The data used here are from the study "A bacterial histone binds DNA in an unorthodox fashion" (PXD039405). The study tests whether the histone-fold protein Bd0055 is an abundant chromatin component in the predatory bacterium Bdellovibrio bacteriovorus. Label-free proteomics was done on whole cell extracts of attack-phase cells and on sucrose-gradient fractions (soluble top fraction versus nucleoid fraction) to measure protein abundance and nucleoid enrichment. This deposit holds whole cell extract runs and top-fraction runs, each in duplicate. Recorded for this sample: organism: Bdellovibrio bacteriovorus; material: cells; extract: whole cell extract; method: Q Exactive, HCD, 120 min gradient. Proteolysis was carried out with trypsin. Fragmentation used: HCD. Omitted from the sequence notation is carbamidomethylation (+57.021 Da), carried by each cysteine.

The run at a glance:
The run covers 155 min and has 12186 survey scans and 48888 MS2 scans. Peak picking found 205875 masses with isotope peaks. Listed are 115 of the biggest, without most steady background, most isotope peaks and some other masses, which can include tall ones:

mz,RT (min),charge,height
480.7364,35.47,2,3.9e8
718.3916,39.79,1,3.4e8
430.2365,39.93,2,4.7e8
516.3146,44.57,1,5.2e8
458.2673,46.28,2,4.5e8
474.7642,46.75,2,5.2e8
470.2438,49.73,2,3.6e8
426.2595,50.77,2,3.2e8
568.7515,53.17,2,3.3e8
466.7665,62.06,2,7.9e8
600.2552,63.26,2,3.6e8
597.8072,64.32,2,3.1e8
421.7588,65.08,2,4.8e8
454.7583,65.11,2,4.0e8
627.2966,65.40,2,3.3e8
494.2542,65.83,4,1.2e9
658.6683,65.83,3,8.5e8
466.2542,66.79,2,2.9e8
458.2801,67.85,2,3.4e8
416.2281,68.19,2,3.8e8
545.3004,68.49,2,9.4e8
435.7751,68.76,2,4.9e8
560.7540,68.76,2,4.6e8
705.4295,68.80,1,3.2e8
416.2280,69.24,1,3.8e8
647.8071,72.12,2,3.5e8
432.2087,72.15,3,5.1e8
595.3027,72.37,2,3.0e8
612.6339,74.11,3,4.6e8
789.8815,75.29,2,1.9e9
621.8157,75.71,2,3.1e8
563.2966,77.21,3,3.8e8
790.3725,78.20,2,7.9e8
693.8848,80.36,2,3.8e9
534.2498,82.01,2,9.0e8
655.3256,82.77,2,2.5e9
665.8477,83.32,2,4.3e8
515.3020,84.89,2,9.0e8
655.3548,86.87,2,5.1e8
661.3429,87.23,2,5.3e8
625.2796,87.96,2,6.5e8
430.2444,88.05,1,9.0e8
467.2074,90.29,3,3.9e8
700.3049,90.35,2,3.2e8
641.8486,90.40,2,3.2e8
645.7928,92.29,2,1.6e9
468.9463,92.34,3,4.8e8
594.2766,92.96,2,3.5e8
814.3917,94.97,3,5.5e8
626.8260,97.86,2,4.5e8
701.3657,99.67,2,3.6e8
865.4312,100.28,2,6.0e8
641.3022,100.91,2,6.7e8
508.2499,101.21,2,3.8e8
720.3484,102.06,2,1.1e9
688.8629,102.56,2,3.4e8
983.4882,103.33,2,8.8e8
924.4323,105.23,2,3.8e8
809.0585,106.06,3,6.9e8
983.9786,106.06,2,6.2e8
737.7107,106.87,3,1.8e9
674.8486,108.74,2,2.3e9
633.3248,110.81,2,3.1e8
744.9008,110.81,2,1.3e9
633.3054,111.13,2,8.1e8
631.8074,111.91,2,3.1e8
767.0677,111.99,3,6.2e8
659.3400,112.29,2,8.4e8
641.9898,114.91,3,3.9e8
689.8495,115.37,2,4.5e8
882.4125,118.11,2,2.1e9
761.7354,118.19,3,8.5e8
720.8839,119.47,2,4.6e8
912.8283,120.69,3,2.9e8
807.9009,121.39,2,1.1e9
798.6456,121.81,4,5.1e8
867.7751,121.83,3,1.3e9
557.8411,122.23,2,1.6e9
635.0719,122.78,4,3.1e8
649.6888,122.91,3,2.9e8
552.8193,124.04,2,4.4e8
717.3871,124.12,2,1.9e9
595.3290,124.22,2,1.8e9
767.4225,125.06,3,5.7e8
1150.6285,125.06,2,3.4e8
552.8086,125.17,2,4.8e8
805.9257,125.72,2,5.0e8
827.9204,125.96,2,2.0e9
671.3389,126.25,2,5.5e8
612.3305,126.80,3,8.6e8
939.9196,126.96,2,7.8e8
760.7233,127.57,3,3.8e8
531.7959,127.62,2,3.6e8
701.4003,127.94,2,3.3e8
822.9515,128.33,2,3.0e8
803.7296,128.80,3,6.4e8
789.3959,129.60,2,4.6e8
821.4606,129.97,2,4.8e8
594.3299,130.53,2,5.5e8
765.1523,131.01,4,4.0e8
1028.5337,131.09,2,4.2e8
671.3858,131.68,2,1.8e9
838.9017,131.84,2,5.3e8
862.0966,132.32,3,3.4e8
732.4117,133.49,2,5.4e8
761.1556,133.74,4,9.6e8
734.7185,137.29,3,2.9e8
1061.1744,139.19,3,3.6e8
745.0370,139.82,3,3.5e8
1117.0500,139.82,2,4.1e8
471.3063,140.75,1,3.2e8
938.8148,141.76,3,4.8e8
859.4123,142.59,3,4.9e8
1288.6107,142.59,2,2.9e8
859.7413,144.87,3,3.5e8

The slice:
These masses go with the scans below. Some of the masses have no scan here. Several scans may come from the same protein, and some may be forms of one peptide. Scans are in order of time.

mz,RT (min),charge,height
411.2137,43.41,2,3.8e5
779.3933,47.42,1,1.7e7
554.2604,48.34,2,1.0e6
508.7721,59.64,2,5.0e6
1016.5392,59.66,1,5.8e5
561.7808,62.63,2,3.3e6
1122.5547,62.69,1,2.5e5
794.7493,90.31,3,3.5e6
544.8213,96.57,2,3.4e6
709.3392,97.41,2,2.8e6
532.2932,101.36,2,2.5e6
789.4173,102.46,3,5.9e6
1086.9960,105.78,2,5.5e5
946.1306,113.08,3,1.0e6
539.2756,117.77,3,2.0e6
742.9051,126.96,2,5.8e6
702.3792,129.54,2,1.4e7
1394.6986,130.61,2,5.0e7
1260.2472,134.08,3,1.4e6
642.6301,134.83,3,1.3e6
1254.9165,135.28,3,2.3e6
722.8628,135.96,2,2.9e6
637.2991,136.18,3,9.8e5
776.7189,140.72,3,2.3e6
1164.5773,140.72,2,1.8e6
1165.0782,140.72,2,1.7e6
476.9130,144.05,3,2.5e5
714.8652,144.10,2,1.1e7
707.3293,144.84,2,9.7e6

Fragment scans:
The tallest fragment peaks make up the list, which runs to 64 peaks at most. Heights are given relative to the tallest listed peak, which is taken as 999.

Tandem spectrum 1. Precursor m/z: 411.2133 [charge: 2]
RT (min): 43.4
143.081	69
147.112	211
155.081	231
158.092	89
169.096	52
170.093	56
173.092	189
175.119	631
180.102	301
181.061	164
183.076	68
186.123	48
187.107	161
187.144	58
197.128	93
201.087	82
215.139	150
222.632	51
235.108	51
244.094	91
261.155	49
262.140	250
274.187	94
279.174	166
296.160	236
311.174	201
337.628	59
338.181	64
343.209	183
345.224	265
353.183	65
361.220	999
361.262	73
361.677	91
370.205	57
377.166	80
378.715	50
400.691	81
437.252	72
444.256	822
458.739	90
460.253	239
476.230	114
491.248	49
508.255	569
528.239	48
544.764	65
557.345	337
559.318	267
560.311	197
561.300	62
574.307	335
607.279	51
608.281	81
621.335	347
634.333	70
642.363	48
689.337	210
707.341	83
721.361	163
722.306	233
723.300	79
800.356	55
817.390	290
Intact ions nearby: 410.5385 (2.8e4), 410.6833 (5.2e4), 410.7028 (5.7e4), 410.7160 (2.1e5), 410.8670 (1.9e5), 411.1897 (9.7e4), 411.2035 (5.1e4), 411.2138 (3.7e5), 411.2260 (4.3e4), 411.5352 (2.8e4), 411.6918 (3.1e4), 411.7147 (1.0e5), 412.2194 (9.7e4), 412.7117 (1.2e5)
Peptide: EALM(+15.99)SVR (99%)
From: Lipoate-protein ligase A (lplA, P60809)
Peaks accounted for: 361.220 y3; 444.256 y4-CH4SO; 175.119 y1; 508.255 y4; 621.335 y5; 296.160 b3-H2O; 311.174 y5(2+); 173.092 a2; 343.209 y3-H2O; 279.174 y5-CH4SO(2+); 274.187 y2; 158.092 y1-NH3; 201.087 b2; 183.076 b2-H2O; 338.181 y6-NH3(2+)

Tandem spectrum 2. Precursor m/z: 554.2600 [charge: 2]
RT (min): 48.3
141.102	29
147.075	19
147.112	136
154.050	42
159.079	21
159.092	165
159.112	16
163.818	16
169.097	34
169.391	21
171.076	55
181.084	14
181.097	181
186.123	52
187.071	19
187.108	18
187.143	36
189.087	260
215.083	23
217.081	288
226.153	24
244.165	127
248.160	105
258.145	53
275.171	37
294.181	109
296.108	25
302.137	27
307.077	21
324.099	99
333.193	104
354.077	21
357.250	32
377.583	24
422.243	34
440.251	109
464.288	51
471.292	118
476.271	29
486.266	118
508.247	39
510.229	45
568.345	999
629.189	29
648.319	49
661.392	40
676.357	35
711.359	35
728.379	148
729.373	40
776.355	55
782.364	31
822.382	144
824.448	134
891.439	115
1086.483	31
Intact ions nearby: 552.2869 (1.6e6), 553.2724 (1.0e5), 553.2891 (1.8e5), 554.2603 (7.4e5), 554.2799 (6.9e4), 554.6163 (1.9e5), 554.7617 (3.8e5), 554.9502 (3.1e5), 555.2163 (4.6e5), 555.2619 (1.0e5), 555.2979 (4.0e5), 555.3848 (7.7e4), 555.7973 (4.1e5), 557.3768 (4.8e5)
Peptide: SEYCPPVQK (99%)
From: Uncharacterized protein (Bd2781, Q6MJJ6)
Peaks accounted for: 568.345 y5; 217.081 b2; 189.087 a2; 728.379 y6; 147.112 y1; 471.292 y4; 891.439 y7; 294.181 int. PPV; 324.099 int. YC; 258.145 y2-NH3; 275.171 y2; 422.243 int. PPVQ; 296.108 int. YC-CO

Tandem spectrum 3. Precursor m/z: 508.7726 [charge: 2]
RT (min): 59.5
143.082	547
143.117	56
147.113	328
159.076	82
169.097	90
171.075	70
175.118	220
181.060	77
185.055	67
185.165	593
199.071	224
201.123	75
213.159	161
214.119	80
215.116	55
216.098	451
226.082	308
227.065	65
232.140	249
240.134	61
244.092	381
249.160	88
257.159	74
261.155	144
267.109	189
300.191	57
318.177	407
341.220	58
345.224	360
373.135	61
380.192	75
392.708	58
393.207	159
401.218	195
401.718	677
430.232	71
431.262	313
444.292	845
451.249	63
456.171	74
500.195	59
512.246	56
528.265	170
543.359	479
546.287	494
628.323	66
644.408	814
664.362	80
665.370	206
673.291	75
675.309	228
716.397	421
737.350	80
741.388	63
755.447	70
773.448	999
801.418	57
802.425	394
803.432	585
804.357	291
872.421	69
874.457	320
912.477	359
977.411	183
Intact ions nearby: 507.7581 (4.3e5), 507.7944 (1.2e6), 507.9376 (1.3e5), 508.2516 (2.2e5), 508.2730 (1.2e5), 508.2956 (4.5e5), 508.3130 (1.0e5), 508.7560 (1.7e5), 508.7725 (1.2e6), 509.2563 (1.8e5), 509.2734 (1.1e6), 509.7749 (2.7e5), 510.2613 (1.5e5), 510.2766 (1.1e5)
Peptide: NEETVVIGR (99%)
From: Lipoate-protein ligase A (lplA, P60809)
Peaks accounted for: 773.448 y7; 444.292 y4; 644.408 y6; 543.359 y5; 216.098 a2; 244.092 b2; 345.224 y3; 226.082 b2-H2O; 232.140 y2; 175.118 y1; 456.171 b4-H2O; 227.065 b2-NH3; 373.135 b3; 300.191 int. TVV; 215.116 y2-NH3

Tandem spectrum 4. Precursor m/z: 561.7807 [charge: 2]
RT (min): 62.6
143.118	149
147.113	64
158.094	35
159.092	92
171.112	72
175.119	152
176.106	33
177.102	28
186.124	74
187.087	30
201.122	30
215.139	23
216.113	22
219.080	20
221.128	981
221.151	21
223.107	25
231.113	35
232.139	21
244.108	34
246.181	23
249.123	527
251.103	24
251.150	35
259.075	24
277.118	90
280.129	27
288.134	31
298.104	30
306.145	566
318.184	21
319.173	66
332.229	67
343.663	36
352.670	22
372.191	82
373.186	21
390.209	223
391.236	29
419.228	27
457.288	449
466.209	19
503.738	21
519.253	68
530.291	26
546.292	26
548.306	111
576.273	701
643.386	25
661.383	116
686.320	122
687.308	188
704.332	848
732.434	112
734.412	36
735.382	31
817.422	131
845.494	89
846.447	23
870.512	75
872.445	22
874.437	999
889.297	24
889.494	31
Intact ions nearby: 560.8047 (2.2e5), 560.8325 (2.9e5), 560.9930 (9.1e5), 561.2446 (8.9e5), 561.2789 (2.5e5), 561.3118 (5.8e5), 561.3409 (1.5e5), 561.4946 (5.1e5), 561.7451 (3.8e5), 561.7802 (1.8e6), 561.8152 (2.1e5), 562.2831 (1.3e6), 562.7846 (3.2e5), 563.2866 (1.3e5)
Peptide: TFGIQGEASGR (99%)
From: Lipoate-protein ligase A (lplA, P60809)
Peaks accounted for: 874.437 y9; 221.128 a2; 704.332 y7; 576.273 y6; 306.145 b3; 249.123 b2; 390.209 y4; 687.308 y7-NH3; 175.119 y1; 143.118 int. GI-CO; 817.422 y8; 686.320 y7-H2O; 171.112 int. GI; 519.253 y5; 319.173 y3; 343.663 y7-H2O(2+); 158.094 y1-NH3; 231.113 b2-H2O; 288.134 b3-H2O; 391.236 a4; 280.129 y6-NH3(2+); 419.228 b4; 352.670 y7(2+); 373.186 y4-NH3; 232.139 y2; 318.184 int. FGI

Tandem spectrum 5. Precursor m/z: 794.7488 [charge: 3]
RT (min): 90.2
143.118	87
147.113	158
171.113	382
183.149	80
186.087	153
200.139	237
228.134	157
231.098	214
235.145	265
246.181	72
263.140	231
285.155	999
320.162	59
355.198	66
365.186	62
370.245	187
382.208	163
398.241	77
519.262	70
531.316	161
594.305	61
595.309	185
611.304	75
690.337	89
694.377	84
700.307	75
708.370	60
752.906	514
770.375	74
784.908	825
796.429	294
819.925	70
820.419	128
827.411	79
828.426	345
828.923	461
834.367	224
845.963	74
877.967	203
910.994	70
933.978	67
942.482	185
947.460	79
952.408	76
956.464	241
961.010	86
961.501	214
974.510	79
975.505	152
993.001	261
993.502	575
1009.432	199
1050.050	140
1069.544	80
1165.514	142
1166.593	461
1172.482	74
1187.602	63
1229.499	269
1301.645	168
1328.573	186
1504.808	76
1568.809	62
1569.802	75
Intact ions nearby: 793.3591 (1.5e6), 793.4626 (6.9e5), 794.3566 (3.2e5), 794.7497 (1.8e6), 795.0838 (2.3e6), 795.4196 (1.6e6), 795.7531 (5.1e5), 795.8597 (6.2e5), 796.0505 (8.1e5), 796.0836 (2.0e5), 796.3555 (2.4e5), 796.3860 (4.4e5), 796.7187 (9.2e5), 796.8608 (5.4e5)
Peptide: VANLTEVSPGINHDQIVTTM(+15.99)VK (99%)
From: Lipoate-protein ligase A (lplA, P60809)
Peaks accounted for: 285.155 b3; 784.908 y14(2+); 993.502 y18(2+) M+1; 752.906 y14-CH4SO(2+); 828.923 y15(2+) M+1; 171.113 b2; 828.426 y15(2+); 796.429 b8-H2O; 993.001 y18(2+); 877.967 y16(2+); 370.245 a4; 595.309 y5; 942.482 y17(2+); 1301.645 y11; 382.208 int. PGIN; 531.316 y5-CH4SO; 147.113 y1; 820.419 y15-NH3(2+) M+1; 143.118 a2; 961.010 y18-CH4SO(2+); 694.377 y6; 398.241 b4; 1504.808 y14-CH4SO; 611.304 b6-NH3; 1569.802 y14 M+1; 845.963 y16-CH4SO(2+); 246.181 y2; 819.925 y15-NH3(2+); 933.978 y17-NH3(2+); 355.198 int. SPGI; 1187.602 y10; 1568.809 y14; 594.305 y10(2+)

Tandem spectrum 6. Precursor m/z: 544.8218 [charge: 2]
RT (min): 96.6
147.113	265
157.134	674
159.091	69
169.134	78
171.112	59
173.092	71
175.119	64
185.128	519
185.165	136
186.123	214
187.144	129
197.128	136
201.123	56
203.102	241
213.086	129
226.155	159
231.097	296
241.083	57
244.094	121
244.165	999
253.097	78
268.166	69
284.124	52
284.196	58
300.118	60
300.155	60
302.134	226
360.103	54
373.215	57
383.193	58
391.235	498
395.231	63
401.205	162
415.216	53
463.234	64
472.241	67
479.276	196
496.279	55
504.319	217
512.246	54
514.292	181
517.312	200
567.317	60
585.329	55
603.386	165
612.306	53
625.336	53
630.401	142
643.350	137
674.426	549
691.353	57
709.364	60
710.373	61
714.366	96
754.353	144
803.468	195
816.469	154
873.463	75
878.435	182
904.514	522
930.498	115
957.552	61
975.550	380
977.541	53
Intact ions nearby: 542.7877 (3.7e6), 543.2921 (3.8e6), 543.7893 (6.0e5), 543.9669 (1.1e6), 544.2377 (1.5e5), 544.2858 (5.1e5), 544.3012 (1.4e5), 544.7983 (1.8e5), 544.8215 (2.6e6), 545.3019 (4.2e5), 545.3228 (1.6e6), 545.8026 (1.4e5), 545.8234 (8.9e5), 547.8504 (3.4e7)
Peptide: IATEAVLFPK (99%)
From: Uncharacterized protein (Bd2781, Q6MJJ6)
Peaks accounted for: 244.165 y2; 157.134 a2; 674.426 y6; 904.514 y8; 185.128 b2; 391.235 y3; 975.550 y9; 231.097 int. TE; 147.113 y1; 203.102 int. TE-CO; 302.134 int. ATE; 504.319 y4; 479.276 y9-H2O(2+); 803.468 y7; 603.386 y5; 401.205 int. TEAV; 226.155 y2-H2O; 213.086 int. TE-H2O; 173.092 int. AT; 268.166 b3-H2O; 567.317 b6-H2O; 300.155 int. EAV; 171.112 int. AV; 284.196 int. AVL; 585.329 b6; 415.216 b4; 284.124 int. ATE-H2O

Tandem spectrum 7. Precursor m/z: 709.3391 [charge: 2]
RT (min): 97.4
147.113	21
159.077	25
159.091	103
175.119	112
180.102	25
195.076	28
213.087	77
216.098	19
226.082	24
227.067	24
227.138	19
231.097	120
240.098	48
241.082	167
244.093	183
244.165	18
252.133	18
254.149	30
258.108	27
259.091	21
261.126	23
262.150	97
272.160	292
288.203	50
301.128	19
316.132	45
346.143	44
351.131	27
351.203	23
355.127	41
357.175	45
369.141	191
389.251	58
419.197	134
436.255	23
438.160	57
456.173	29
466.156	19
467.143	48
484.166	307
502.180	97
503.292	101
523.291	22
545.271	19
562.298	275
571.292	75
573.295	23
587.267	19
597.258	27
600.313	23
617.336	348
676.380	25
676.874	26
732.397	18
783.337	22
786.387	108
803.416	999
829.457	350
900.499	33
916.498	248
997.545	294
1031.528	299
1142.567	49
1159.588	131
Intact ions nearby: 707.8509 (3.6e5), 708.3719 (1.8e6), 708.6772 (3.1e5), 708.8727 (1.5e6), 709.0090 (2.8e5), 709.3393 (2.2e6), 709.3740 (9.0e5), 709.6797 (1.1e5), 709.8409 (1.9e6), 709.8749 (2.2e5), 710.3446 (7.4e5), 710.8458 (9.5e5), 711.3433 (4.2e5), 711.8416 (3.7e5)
Peptide: EEQDIWNNTLR (99%)
From: Uncharacterized protein (Bd2781, Q6MJJ6)
Peaks accounted for: 803.416 y6; 617.336 y5; 484.166 b4-H2O; 1031.528 y8; 916.498 y7; 369.141 b3-H2O; 244.093 int. QD; 241.082 b2-H2O; 1159.588 y9; 231.097 a2; 175.119 y1; 786.387 y6-NH3; 159.091 W immonium; 503.292 y4; 502.180 b4; 571.292 y9-H2O(2+); 389.251 y3; 288.203 y2; 1142.567 y9-NH3; 240.098 int. EQ-H2O; 357.175 int. QDI; 258.108 int. EQ; 600.313 y5-NH3; 783.337 b6-H2O; 259.091 b2; 216.098 int. NT; 301.128 int. WN
Apparently also in the isolation window: TGLM(+15.99)PAPGLPNGFK, charge 2, m/z 708.37; its peaks: 147.113 y1; 159.077 b2; 272.160 b3; 351.203 y3; 419.197 b4; 562.298 y5; 829.457 y8; 900.499 y9; 997.545 y10

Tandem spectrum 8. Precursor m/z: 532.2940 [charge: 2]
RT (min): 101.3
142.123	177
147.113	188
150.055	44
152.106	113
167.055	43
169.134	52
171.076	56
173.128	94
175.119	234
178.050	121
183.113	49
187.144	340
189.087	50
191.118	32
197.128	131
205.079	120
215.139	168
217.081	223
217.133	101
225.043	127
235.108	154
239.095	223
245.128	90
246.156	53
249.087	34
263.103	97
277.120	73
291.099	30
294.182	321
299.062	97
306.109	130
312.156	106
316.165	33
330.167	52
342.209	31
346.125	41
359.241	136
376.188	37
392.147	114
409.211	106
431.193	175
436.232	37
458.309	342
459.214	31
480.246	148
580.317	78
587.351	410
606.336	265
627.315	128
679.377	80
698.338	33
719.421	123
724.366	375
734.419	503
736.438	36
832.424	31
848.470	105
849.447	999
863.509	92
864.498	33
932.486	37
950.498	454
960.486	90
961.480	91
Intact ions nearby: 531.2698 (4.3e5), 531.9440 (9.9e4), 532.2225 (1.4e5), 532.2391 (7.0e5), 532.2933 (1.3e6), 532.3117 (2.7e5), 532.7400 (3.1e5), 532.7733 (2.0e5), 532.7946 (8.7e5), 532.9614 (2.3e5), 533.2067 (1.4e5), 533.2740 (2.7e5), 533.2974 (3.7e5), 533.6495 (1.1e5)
Peptide: LTDFEVLAR (99%)
From: Uncharacterized protein (Bd2766, Q6MJK9)
Peaks accounted for: 849.447 y7; 734.419 y6; 950.498 y8; 587.351 y5; 458.309 y4; 187.144 a2; 294.182 y5(2+); 175.119 y1; 217.081 int. TD; 215.139 b2; 235.108 int. DF-CO; 359.241 y3; 197.128 b2-H2O; 392.147 int. DFE; 312.156 b3-H2O; 263.103 int. DF; 277.120 int. FE; 246.156 y2; 330.167 b3; 189.087 int. TD-CO; 932.486 y8-H2O; 376.188 int. FEV; 832.424 y7-NH3

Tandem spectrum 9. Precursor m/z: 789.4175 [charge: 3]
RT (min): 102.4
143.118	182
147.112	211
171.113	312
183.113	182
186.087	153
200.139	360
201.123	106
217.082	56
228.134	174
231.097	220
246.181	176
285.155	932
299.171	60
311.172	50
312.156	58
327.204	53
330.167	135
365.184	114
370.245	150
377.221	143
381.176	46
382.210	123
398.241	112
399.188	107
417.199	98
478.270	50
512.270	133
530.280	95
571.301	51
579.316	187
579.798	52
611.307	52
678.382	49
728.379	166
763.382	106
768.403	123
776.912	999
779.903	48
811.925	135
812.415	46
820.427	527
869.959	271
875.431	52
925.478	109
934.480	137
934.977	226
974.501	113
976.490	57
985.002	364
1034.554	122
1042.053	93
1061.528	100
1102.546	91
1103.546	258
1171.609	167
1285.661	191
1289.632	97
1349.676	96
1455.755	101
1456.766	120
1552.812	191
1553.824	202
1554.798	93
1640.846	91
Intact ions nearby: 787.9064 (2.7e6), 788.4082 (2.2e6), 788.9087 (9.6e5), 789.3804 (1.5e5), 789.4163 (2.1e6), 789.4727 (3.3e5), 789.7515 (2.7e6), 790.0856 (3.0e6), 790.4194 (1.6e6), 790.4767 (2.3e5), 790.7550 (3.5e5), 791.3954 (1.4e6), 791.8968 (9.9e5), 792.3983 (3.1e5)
Compared with scan 5, this peptide measures about 15.99 Da lighter. Shared peaks include scan 5's b2, b3, b4, y1 and y2. Shifted by that mass: that scan's y5 to 579.316, y6 to 678.382, y10 to 1171.609, y11 to 1285.661, y14 to 1552.812.
Peptide: VANLTEVSPGINHDQIVTTMVK (99%)
From: Lipoate-protein ligase A (lplA, P60809)
Peaks accounted for: 776.912 y14(2+); 285.155 b3; 820.427 y15(2+); 985.002 y18(2+); 200.139 int. NL-CO; 171.113 b2; 869.959 y16(2+); 934.977 y17(2+) M+1; 231.097 int. TE; 147.112 y1; 1553.824 y14 M+1; 1552.812 y14; 1285.661 y11; 579.316 y5; 143.118 a2; 183.113 int. VT-H2O; 246.181 y2; 228.134 int. NL; 1171.609 y10; 728.379 y13(2+); 186.087 int. AN; 370.245 a4; 377.221 y3; 934.480 y17(2+); 330.167 int. TEV; 382.210 int. PGIN; 768.403 y14-NH3(2+); 1034.554 y9; 1456.766 y13 M+1; 398.241 b4; 925.478 y17-H2O(2+); 201.123 int. VT; 1455.755 y13; 417.199 int. TEVS; 299.171 int. ANL; 312.156 int. TEV-H2O; 976.490 y18-NH3(2+); 611.307 b6-NH3; 478.270 y4; 678.382 y6

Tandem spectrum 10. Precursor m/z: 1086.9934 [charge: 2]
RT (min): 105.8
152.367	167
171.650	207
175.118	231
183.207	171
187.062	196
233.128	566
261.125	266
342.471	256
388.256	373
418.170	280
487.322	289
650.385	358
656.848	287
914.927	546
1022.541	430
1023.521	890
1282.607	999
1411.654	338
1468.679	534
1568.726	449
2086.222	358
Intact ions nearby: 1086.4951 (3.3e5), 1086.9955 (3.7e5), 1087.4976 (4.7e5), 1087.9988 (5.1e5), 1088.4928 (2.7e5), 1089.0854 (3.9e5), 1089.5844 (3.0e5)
Peptide: VEDPYTGQMQDEEYVQIK with an M+1 precursor (90%)
From: Uncharacterized protein (Bd2781, Q6MJJ6)
Peaks accounted for: 1282.607 y10; 914.927 y15(2+); 1568.726 y13; 388.256 y3; 650.385 y5; 487.322 y4

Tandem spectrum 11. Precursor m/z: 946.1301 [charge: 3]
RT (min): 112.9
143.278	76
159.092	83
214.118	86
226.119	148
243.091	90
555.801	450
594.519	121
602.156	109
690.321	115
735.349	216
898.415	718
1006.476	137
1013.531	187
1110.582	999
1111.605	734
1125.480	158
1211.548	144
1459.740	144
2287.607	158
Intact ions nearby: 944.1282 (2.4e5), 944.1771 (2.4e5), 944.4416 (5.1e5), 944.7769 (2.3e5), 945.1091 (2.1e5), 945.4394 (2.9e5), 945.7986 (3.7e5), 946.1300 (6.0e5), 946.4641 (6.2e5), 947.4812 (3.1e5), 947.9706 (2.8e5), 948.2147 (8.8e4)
Peptide: SVTHFYYPQSTQATNPPVAWADLNK with an M+1 precursor (55%)
From: Uncharacterized protein (Bd2766, Q6MJK9), if the peptide is right
Peaks accounted for: 1110.582 y10; 898.415 b7; 555.801 y10(2+); 735.349 b6; 1013.531 y9; 226.119 int. PQ; 159.092 W immonium

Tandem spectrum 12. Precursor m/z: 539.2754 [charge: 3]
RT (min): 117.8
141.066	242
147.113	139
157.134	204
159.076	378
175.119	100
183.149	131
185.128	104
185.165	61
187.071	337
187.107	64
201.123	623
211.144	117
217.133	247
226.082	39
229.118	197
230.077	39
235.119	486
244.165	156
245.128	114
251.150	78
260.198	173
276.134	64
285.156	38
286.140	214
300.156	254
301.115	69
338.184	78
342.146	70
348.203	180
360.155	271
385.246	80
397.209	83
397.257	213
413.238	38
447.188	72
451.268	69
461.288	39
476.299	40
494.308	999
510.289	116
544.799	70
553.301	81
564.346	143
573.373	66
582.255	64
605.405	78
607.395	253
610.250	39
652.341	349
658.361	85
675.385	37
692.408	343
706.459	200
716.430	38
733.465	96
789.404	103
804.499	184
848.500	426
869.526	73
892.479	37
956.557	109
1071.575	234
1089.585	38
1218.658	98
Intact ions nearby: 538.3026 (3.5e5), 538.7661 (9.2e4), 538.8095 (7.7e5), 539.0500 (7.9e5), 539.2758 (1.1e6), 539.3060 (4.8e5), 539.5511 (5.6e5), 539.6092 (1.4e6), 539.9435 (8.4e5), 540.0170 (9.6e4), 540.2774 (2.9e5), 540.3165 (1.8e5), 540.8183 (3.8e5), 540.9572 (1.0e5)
Peptide: GENPFDSYVLPHLK (99%)
From: Uncharacterized protein (Bd2781, Q6MJJ6)
Peaks accounted for: 494.308 y4; 159.076 a2; 187.071 b2; 360.155 int. PFD; 607.395 y5; 1071.575 y9; 397.257 y3; 706.459 y6; 348.203 int. LPH; 260.198 y2; 147.113 y1; 956.557 y8; 1218.658 y10; 658.361 y11(2+); 869.526 y7; 447.188 int. PFDS; 301.115 b3; 476.299 y4-H2O; 461.288 int. LPHL; 610.250 int. PFDSY
Apparently also in the isolation window: ALDIPLLNDVSIVHPSSHPK, charge 4, m/z 538.80; its peaks: 185.128 b2; 244.165 y2; 300.156 b3; 413.238 b4; 510.289 b5; 652.341 y6; 789.404 y7

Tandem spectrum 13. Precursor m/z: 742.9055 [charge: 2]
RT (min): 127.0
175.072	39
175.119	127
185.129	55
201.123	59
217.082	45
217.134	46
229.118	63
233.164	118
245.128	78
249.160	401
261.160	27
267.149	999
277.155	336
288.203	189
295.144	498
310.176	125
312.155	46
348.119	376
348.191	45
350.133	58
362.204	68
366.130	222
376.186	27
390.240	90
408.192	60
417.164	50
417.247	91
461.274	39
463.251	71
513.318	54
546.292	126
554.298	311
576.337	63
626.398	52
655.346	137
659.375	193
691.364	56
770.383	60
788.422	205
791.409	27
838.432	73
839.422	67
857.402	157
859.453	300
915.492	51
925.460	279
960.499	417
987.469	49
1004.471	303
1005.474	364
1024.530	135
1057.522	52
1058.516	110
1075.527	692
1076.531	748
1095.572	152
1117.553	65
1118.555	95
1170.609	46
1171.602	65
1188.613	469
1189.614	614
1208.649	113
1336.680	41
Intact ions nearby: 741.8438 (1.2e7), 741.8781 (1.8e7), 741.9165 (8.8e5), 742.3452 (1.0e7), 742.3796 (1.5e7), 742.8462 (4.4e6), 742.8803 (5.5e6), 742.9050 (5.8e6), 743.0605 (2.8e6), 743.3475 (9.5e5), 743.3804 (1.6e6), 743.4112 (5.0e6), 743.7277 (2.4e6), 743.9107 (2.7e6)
Peptide: YLIAVSFDLTNTK (99%)
From: Outer membrane protein beta-barrel domain-containing protein (Bd2422, Q6MKH1)
Peaks accounted for: 249.160 a2; 277.155 b2; 925.460 y8; 1095.572 y10; 1024.530 y9; 1208.649 y11; 390.240 b3; 838.432 y7; 463.251 y4; 362.204 y3; 576.337 y5; 691.364 y6; 461.274 b4
Apparently also in the isolation window: FFIDTAEIEEIR, charge 2, m/z 741.88; its peaks: 175.119 y1; 288.203 y2; 295.144 b2; 417.247 y3; 546.292 y4; 659.375 y5; 859.453 y7; 960.499 y8; 1075.527 y9; 1188.613 y10

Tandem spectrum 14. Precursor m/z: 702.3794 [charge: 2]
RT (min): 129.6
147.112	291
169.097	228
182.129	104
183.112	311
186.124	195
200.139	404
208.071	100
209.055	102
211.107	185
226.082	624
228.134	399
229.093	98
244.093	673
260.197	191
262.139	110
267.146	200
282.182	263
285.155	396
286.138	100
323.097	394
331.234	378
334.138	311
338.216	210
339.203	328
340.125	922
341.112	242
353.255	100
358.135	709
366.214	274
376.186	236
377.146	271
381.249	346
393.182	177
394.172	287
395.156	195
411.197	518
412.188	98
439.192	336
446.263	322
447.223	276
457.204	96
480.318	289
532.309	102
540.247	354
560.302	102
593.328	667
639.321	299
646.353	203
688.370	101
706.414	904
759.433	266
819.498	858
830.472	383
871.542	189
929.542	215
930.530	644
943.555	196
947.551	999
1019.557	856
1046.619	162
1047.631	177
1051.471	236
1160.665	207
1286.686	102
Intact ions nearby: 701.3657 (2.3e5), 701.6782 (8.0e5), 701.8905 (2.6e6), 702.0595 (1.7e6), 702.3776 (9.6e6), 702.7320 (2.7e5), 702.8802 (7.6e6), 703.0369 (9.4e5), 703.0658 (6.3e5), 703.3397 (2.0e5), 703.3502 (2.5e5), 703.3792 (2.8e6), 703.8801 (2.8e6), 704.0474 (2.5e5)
Peptide: ENNVQIIFDALK (99%)
From: Lipoate-protein ligase A (lplA, P60809)
Peaks accounted for: 947.551 y8; 340.125 b3-H2O; 706.414 y6; 819.498 y7; 358.135 b3; 244.093 b2; 593.328 y5; 930.530 y8-NH3; 226.082 b2-H2O; 200.139 int. VQ-CO; 228.134 int. VQ; 331.234 y3; 439.192 b4-H2O; 446.263 y4; 334.138 int. FDA; 147.112 y1; 447.223 int. IFDA; 341.112 b3-NH3; 376.186 int. IFD; 929.542 y8-H2O; 1160.665 y10; 260.197 y2; 1047.631 y9 M+1; 1046.619 y9; 229.093 int. NN; 457.204 b4

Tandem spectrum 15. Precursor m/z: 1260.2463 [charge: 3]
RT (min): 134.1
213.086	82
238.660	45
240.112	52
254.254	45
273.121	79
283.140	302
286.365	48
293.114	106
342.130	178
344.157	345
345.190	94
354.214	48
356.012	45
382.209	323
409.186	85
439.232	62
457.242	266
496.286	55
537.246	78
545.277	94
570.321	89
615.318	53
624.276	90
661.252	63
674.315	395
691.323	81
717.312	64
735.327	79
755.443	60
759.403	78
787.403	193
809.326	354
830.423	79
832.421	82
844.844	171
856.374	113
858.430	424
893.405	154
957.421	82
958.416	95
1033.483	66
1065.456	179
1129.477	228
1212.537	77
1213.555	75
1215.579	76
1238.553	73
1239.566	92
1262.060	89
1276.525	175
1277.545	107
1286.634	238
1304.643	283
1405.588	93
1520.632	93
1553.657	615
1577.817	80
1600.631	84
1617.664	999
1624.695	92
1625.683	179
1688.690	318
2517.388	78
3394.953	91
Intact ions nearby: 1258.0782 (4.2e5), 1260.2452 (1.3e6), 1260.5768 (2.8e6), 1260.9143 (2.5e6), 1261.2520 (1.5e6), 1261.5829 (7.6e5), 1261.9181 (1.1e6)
Peptide: GSQAIIDFSGGSLAPGQVYELAPDEFGDTTMSQSM(+15.99)R (90%)
From: Outer membrane protein beta-barrel domain-containing protein (Bd2422, Q6MKH1)
Peaks accounted for: 1617.664 y14; 1553.657 y14-CH4SO; 674.315 int. PGQVYE; 809.326 y14(2+); 344.157 b4; 382.209 int. PGQV; 1688.690 y15; 283.140 int. PGQ; 1304.643 b14; 457.242 b5; 1286.634 b14-H2O; 1129.477 y10; 342.130 int. PDE; 1276.525 y11; 844.844 y15(2+); 856.374 y7; 293.114 int. YE; 958.416 y8 M+1; 345.190 y3-CH4SO; 1405.588 y12; 1624.695 y15-CH4SO; 624.276 y5; 570.321 b6; 409.186 y3; 1600.631 y14-NH3; 957.421 y8; 213.086 int. PD; 832.421 b8; 691.323 y6-CH4SO; 273.121 b3; 537.246 y4; 1212.537 y11-CH4SO; 1215.579 b13-H2O; 1033.483 b11; 439.232 b5-H2O

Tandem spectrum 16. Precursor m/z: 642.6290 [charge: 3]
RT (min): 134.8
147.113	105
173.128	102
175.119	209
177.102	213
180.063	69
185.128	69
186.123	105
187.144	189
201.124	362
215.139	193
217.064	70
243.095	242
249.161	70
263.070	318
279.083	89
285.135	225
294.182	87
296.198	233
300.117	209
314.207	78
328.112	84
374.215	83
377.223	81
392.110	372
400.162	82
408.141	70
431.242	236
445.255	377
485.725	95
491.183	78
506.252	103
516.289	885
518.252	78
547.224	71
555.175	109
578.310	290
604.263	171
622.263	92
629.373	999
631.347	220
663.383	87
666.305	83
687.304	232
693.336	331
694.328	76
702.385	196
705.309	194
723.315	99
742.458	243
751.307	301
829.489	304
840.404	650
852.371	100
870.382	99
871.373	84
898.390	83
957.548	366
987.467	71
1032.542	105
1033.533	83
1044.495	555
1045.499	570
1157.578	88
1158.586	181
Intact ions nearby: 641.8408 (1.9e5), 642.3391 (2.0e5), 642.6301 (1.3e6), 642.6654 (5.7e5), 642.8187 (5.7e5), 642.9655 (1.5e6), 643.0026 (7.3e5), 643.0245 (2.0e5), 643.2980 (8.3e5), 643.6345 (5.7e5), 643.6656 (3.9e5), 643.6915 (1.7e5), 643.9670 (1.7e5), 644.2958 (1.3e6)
Peptide: M(+15.99)DEYLTLGFFDFHFK (99%)
From: Lipoate-protein ligase A (lplA, P60809)
Peaks accounted for: 840.404 y6; 1045.499 y8 M+1; 1044.495 y8; 392.110 b3; 693.336 y5; 263.070 b2; 578.310 y4; 431.242 y3; 705.309 b6-CH4SO; 604.263 b5-CH4SO; 555.175 b4; 147.113 y1; 485.725 y7-NH3(2+); 1157.578 y9; 294.182 y2; 328.112 b3-CH4SO; 400.162 int. DFH; 987.467 y7; 408.141 int. DEY

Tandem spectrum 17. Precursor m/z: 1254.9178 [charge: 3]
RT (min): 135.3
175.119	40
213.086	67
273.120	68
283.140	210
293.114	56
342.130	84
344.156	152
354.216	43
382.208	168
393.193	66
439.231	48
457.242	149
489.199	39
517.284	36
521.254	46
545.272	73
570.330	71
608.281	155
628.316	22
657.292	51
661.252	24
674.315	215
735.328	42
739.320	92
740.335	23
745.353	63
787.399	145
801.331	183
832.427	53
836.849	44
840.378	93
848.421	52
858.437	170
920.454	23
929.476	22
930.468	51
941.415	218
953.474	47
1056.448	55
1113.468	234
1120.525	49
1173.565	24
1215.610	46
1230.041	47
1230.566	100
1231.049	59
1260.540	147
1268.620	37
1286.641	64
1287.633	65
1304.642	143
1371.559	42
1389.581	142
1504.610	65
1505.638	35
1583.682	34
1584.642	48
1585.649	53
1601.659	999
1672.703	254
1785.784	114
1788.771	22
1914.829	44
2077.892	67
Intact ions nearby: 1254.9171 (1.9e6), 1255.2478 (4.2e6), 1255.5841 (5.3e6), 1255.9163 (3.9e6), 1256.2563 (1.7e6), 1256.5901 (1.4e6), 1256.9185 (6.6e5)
Compared with scan 15, this peptide measures about 15.99 Da lighter. Recurring here: scan 15's b3, b4, b5, b6, b8 and b14. Moved by the same mass: that scan's y3 to 393.193, y4 to 521.254, y5 to 608.281, y7 to 840.378, y8 to 941.415.
Peptide: GSQAIIDFSGGSLAPGQVYELAPDEFGDTTMSQSMR (99%)
From: Outer membrane protein beta-barrel domain-containing protein (Bd2422, Q6MKH1)
Peaks accounted for: 1601.659 y14; 1672.703 y15; 1113.468 y10; 941.415 y8; 674.315 int. PGQVYE; 283.140 int. PGQ; 801.331 y14(2+); 382.208 int. PGQV; 608.281 y5; 344.156 b4; 457.242 b5; 1260.540 y11; 1304.642 b14; 1389.581 y12; 1785.784 y16; 840.378 y7; 739.320 y6; 342.130 int. PDE; 545.272 int. PGQVY; 570.330 b6; 273.120 b3; 2077.892 y18; 213.086 int. PD; 393.193 y3; 1287.633 b14-NH3; 1504.610 y13; 1286.641 b14-H2O; 293.114 int. YE; 1056.448 y9; 1585.649 y14-NH3 M+1; 832.427 b8; 1120.525 b12; 439.231 b5-H2O; 1584.642 y14-NH3; 1230.041 y22(2+); 1215.610 b13-H2O; 521.254 y4; 1914.829 y17; 836.849 y15(2+); 1371.559 y12-H2O; 175.119 y1; 489.199 int. PDEF; 661.252 int. PDEFGD

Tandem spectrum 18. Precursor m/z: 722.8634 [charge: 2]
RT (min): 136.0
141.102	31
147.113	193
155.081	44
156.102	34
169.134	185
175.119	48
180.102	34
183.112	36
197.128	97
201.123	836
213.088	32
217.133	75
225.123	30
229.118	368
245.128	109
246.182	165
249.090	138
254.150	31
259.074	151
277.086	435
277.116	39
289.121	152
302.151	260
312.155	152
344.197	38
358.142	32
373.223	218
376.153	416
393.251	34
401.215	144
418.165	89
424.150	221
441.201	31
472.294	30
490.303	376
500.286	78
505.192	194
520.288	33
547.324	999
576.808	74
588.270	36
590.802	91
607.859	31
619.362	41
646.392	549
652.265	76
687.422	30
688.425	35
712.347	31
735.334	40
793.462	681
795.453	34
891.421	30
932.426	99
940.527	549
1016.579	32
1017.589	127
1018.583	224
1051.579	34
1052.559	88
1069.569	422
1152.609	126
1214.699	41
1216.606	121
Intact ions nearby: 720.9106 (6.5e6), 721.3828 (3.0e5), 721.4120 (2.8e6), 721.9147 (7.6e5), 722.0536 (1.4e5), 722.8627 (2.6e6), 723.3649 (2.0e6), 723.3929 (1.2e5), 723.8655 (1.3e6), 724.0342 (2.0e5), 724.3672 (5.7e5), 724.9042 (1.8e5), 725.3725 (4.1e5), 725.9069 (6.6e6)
Peptide: DIM(+15.99)EFFVGPFVK (99%)
From: Outer membrane protein beta-barrel domain-containing protein (Bd2422, Q6MKH1)
Peaks accounted for: 547.324 y5; 201.123 a2; 793.462 y7; 940.527 y8; 646.392 y6; 277.086 int. M(+15.99)E; 1069.569 y9; 376.153 b3; 490.303 y4; 229.118 b2; 302.151 int. GPF; 424.150 int. M(+15.99)EF; 505.192 b4; 147.113 y1; 246.182 y2; 312.155 b3-CH4SO; 259.074 int. M(+15.99)E-H2O; 401.215 int. FVGP; 249.090 int. M(+15.99)E-CO; 1152.609 y10-CH4SO; 1216.606 y10; 245.128 int. PF; 652.265 b5; 217.133 int. PF-CO; 155.081 int. GP; 735.334 b6-CH4SO; 277.116 int. EF; 344.197 int. PFV; 588.270 b5-CH4SO; 393.251 y3; 358.142 b3-H2O; 254.150 int. VGP; 441.201 b4-CH4SO; 472.294 y4-H2O; 891.421 b8-CH4SO

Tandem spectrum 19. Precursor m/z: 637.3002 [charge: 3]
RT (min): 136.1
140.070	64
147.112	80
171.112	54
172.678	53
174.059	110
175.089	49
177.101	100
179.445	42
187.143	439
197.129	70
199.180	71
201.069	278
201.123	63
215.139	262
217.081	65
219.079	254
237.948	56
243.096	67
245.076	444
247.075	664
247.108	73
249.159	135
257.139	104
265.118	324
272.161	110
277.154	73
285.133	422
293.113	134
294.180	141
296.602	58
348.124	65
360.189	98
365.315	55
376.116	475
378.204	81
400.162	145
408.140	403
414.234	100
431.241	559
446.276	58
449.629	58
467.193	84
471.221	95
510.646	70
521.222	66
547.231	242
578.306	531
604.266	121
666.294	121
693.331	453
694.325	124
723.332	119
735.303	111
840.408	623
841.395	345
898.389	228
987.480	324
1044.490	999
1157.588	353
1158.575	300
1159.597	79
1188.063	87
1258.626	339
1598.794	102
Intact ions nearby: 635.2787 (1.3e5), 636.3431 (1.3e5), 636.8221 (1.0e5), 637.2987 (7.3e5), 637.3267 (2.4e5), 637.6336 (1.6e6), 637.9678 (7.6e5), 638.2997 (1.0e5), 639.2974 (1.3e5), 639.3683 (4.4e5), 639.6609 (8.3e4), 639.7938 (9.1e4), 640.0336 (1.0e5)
Compared with scan 16, the neutral mass is about 15.99 Da lighter. The peaks in common include that scan's y2, y3, y4, y5, y6, y7, y8 and y9. Moved by the same mass: that scan's b3 to 376.116.
Peptide: MDEYLTLGFFDFHFK (99%)
From: Lipoate-protein ligase A (lplA, P60809)
Peaks accounted for: 1044.490 y8; 247.075 b2; 840.408 y6; 431.241 y3; 578.306 y4; 376.116 b3; 693.331 y5; 245.076 int. DE; 187.143 int. LT-CO; 285.133 int. FH; 408.140 int. DEY; 1157.588 y9; 1258.626 y10; 265.118 int. EY-CO; 987.480 y7; 215.139 int. LT; 219.079 a2; 547.231 int. FDFH; 400.162 int. DFH; 294.180 y2; 293.113 int. EY; 735.303 b6-H2O; 272.161 int. TLG; 257.139 int. FH-CO; 360.189 int. YLT-H2O; 467.193 int. GFFD; 378.204 int. YLT; 147.112 y1; 277.154 y2-NH3; 197.129 int. LT-H2O; 521.222 int. DEYL; 217.081 int. DE-CO; 348.124 a3; 171.112 int. LG

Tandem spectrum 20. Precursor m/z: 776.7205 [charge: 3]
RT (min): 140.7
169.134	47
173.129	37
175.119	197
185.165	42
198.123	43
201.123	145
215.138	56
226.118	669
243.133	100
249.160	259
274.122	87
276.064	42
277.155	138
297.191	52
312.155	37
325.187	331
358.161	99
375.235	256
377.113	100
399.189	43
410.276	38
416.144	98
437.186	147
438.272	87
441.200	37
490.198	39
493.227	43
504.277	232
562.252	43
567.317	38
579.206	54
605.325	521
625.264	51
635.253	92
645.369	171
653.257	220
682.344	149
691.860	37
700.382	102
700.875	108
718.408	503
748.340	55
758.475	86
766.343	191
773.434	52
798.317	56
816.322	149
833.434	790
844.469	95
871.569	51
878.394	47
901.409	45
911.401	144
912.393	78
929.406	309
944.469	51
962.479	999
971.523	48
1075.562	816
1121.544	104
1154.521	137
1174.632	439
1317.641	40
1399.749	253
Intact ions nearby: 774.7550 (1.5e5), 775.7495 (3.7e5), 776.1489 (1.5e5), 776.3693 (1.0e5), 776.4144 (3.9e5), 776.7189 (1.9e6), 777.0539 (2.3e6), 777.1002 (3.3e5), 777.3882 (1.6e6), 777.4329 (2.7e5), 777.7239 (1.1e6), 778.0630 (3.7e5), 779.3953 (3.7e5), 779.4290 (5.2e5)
Peptide: IYTDCLYPQVIEDLTESLR (99%)
From: Lipoate-protein ligase A (lplA, P60809)
Peaks accounted for: 962.479 y8; 1075.562 y9; 833.434 y7; 226.118 int. PQ; 605.325 y5; 718.408 y6; 1174.632 y10; 325.187 int. PQV; 929.406 b7; 249.160 a2; 375.235 y3; 1399.749 y12; 504.277 y4; 653.257 b5; 175.119 y1; 766.343 b6; 682.344 int. PQVIED; 437.186 int. CLY; 201.123 int. SL; 911.401 b7-H2O; 277.155 b2; 1154.521 b9; 377.113 int. TDC; 243.133 int. IE; 358.161 int. IED; 635.253 b5-H2O; 438.272 int. PQVI; 274.122 int. CL; 215.138 int. LT; 748.340 b6-H2O; 625.264 a5; 944.469 y8-H2O; 901.409 a7; 493.227 b4; 198.123 int. PQ-CO; 276.064 int. DC; 490.198 int. TDCL; 567.317 int. PQVIE; 173.129 int. SL-CO; 691.860 y12-NH3(2+)

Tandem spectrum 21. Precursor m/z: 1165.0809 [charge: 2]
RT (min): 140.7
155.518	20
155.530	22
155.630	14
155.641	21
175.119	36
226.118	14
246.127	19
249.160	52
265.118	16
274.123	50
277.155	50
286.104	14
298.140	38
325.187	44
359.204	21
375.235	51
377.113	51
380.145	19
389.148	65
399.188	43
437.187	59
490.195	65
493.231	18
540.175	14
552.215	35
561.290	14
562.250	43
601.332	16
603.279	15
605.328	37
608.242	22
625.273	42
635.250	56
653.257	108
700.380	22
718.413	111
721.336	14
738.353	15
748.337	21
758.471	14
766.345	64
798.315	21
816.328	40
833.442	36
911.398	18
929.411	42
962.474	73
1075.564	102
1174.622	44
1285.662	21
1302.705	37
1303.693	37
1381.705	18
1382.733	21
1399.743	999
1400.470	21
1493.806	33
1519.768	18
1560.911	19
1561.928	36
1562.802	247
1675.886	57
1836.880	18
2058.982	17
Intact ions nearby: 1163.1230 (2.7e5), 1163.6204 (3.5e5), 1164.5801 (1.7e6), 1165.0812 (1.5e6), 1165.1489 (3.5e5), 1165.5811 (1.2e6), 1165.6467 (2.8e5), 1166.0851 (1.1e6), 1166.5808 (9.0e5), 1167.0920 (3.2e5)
Peptide: IYTDCLYPQVIEDLTESLR with an M+1 precursor (99%)
From: Lipoate-protein ligase A (lplA, P60809)
Peaks accounted for: 1399.743 y12; 1562.802 y13; 718.413 y6; 653.257 b5; 1075.564 y9; 962.474 y8; 389.148 int. DCL; 490.195 int. TDCL; 766.345 b6; 437.187 int. CLY; 1675.886 y14; 635.250 b5-H2O; 249.160 a2; 377.113 int. TDC; 375.235 y3; 274.123 int. CL; 277.155 b2; 325.187 int. PQV; 1174.622 y10; 929.411 b7; 605.328 y5; 1302.705 y11; 175.119 y1; 833.442 y7; 552.215 int. DCLY; 700.380 y12(2+); 1382.733 y12-NH3; 1285.662 y11-NH3; 748.337 b6-H2O; 380.145 int. YTD; 246.127 int. CL-CO; 493.231 b4; 911.398 b7-H2O; 1381.705 y12-H2O; 265.118 int. YT; 738.353 a6; 226.118 int. PQ; 540.175 int. YTDC

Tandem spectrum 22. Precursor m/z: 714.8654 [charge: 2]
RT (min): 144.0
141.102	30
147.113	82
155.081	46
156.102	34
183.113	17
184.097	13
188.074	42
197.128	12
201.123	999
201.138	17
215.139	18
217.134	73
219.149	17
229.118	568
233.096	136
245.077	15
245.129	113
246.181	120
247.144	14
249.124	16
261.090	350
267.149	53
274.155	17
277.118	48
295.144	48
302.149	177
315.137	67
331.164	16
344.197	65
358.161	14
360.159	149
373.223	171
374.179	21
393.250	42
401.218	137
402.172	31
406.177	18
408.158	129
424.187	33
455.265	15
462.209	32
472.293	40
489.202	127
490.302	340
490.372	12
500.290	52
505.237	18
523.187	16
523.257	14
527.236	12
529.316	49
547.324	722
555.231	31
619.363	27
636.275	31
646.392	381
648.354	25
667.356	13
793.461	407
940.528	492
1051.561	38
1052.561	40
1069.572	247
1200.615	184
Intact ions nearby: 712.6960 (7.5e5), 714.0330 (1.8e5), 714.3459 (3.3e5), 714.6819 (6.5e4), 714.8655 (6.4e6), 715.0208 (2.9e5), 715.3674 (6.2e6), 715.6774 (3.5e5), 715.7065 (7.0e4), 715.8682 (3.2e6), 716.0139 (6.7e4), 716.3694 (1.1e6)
Relative to scan 18, the neutral mass is about 16.00 Da lighter. Recurring here: scan 18's y2, y3, y4, y5, y6, y7, y8 and y9. Shifted by that mass: that scan's b3 to 360.159, b4 to 489.202, b5 to 636.275, y10 to 1200.615.
Peptide: DIMEFFVGPFVK (99%)
From: Outer membrane protein beta-barrel domain-containing protein (Bd2422, Q6MKH1)
Peaks accounted for: 201.123 a2; 547.324 y5; 229.118 b2; 940.528 y8; 793.461 y7; 646.392 y6; 261.090 int. ME; 490.302 y4; 1069.572 y9; 1200.615 y10; 302.149 int. GPF; 360.159 b3; 401.218 int. FVGP; 233.096 int. ME-CO; 408.158 int. MEF; 489.202 b4; 246.181 y2; 245.129 int. PF; 147.113 y1; 217.134 int. PF-CO; 344.197 int. PFV; 267.149 int. FF-CO; 277.118 int. EF; 295.144 int. FF; 155.081 int. GP; 393.250 y3; 1052.561 y9-H2O M+1; 472.293 y4-H2O; 1051.561 y9-H2O; 424.187 int. EFF; 636.275 b5; 555.231 int. MEFF; 406.177 int. EFF-H2O; 219.149 int. FV-CO; 249.124 int. EF-CO; 247.144 int. FV; 523.257 int. EFFV

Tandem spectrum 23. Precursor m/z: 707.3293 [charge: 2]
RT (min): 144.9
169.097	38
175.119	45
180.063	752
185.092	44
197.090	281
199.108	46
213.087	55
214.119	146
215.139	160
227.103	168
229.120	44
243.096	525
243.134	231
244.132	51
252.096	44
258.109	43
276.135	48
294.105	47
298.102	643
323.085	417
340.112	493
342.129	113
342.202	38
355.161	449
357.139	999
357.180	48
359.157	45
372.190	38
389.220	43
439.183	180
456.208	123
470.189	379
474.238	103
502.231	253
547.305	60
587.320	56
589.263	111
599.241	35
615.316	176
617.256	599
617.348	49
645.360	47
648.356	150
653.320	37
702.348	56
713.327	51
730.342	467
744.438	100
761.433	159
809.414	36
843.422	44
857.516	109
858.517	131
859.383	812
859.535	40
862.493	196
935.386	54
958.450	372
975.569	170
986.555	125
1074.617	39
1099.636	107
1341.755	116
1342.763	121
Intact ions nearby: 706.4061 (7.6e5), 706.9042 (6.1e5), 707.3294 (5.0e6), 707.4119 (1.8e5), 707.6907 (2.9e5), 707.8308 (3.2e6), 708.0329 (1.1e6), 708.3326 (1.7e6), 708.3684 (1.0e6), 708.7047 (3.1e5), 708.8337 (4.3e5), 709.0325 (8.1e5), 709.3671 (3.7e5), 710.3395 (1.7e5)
Peptide: unidentified

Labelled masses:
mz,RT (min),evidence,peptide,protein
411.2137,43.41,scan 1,EALM(+15.99)SVR,lplA
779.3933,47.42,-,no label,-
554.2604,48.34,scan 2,SEYCPPVQK,Uncharacterized protein (Q6MJJ6)
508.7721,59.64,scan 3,NEETVVIGR,lplA
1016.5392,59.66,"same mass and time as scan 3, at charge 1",NEETVVIGR,lplA
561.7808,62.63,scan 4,TFGIQGEASGR,lplA
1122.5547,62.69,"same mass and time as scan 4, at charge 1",TFGIQGEASGR,lplA
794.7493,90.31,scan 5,VANLTEVSPGINHDQIVTTM(+15.99)VK,lplA
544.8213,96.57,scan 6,IATEAVLFPK,Uncharacterized protein (Q6MJJ6)
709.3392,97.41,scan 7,EEQDIWNNTLR,Uncharacterized protein (Q6MJJ6)
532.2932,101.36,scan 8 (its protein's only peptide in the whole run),LTDFEVLAR,Uncharacterized protein (Q6MJK9) (rests on one peptide)
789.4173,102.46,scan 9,VANLTEVSPGINHDQIVTTMVK,lplA
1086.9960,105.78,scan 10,VEDPYTGQMQDEEYVQIK with an M+1 precursor,Uncharacterized protein (Q6MJJ6)
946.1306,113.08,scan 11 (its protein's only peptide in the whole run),SVTHFYYPQSTQATNPPVAWADLNK with an M+1 precursor (uncertain),"Uncharacterized protein (Q6MJK9), if the peptide is right (rests on one peptide)"
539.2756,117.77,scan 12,GENPFDSYVLPHLK,Uncharacterized protein (Q6MJJ6)
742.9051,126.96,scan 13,YLIAVSFDLTNTK,Outer membrane protein beta-barrel domain-containing protein (Q6MKH1)
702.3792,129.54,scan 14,ENNVQIIFDALK,lplA
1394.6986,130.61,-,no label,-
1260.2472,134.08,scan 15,GSQAIIDFSGGSLAPGQVYELAPDEFGDTTMSQSM(+15.99)R,Outer membrane protein beta-barrel domain-containing protein (Q6MKH1)
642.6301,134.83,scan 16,M(+15.99)DEYLTLGFFDFHFK,lplA
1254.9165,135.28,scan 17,GSQAIIDFSGGSLAPGQVYELAPDEFGDTTMSQSMR,Outer membrane protein beta-barrel domain-containing protein (Q6MKH1)
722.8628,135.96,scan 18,DIM(+15.99)EFFVGPFVK,Outer membrane protein beta-barrel domain-containing protein (Q6MKH1)
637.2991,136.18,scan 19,MDEYLTLGFFDFHFK,lplA
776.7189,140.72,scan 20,IYTDCLYPQVIEDLTESLR,lplA
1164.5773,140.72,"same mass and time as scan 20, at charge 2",IYTDCLYPQVIEDLTESLR,lplA
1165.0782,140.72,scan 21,IYTDCLYPQVIEDLTESLR with an M+1 precursor,lplA
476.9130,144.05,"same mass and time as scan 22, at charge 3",DIMEFFVGPFVK,Outer membrane protein beta-barrel domain-containing protein (Q6MKH1)
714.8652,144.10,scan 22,DIMEFFVGPFVK,Outer membrane protein beta-barrel domain-containing protein (Q6MKH1)
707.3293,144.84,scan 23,no label,-

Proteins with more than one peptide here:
- Scans 1, 3, 4, 5, 9, 14, 16, 19, 20 and 21: 7 peptides of Lipoate-protein ligase A (lplA, P60809). These scans cover residues 40-48, 99-121, 185-206, 256-270, 281-299 and 310-316 of its 339 residues.
- Scans 2, 6, 7, 10 and 12: 5 peptides of Uncharacterized protein (Bd2781, Q6MJJ6). These scans cover residues 74-91, 132-140, 193-206 and 331-351 of its 402 residues.
- Scans 13, 15, 17, 18 and 22: 3 peptides of Outer membrane protein beta-barrel domain-containing protein (Bd2422, Q6MKH1). These scans cover residues 29-64, 66-78 and 165-176 of its 220 residues.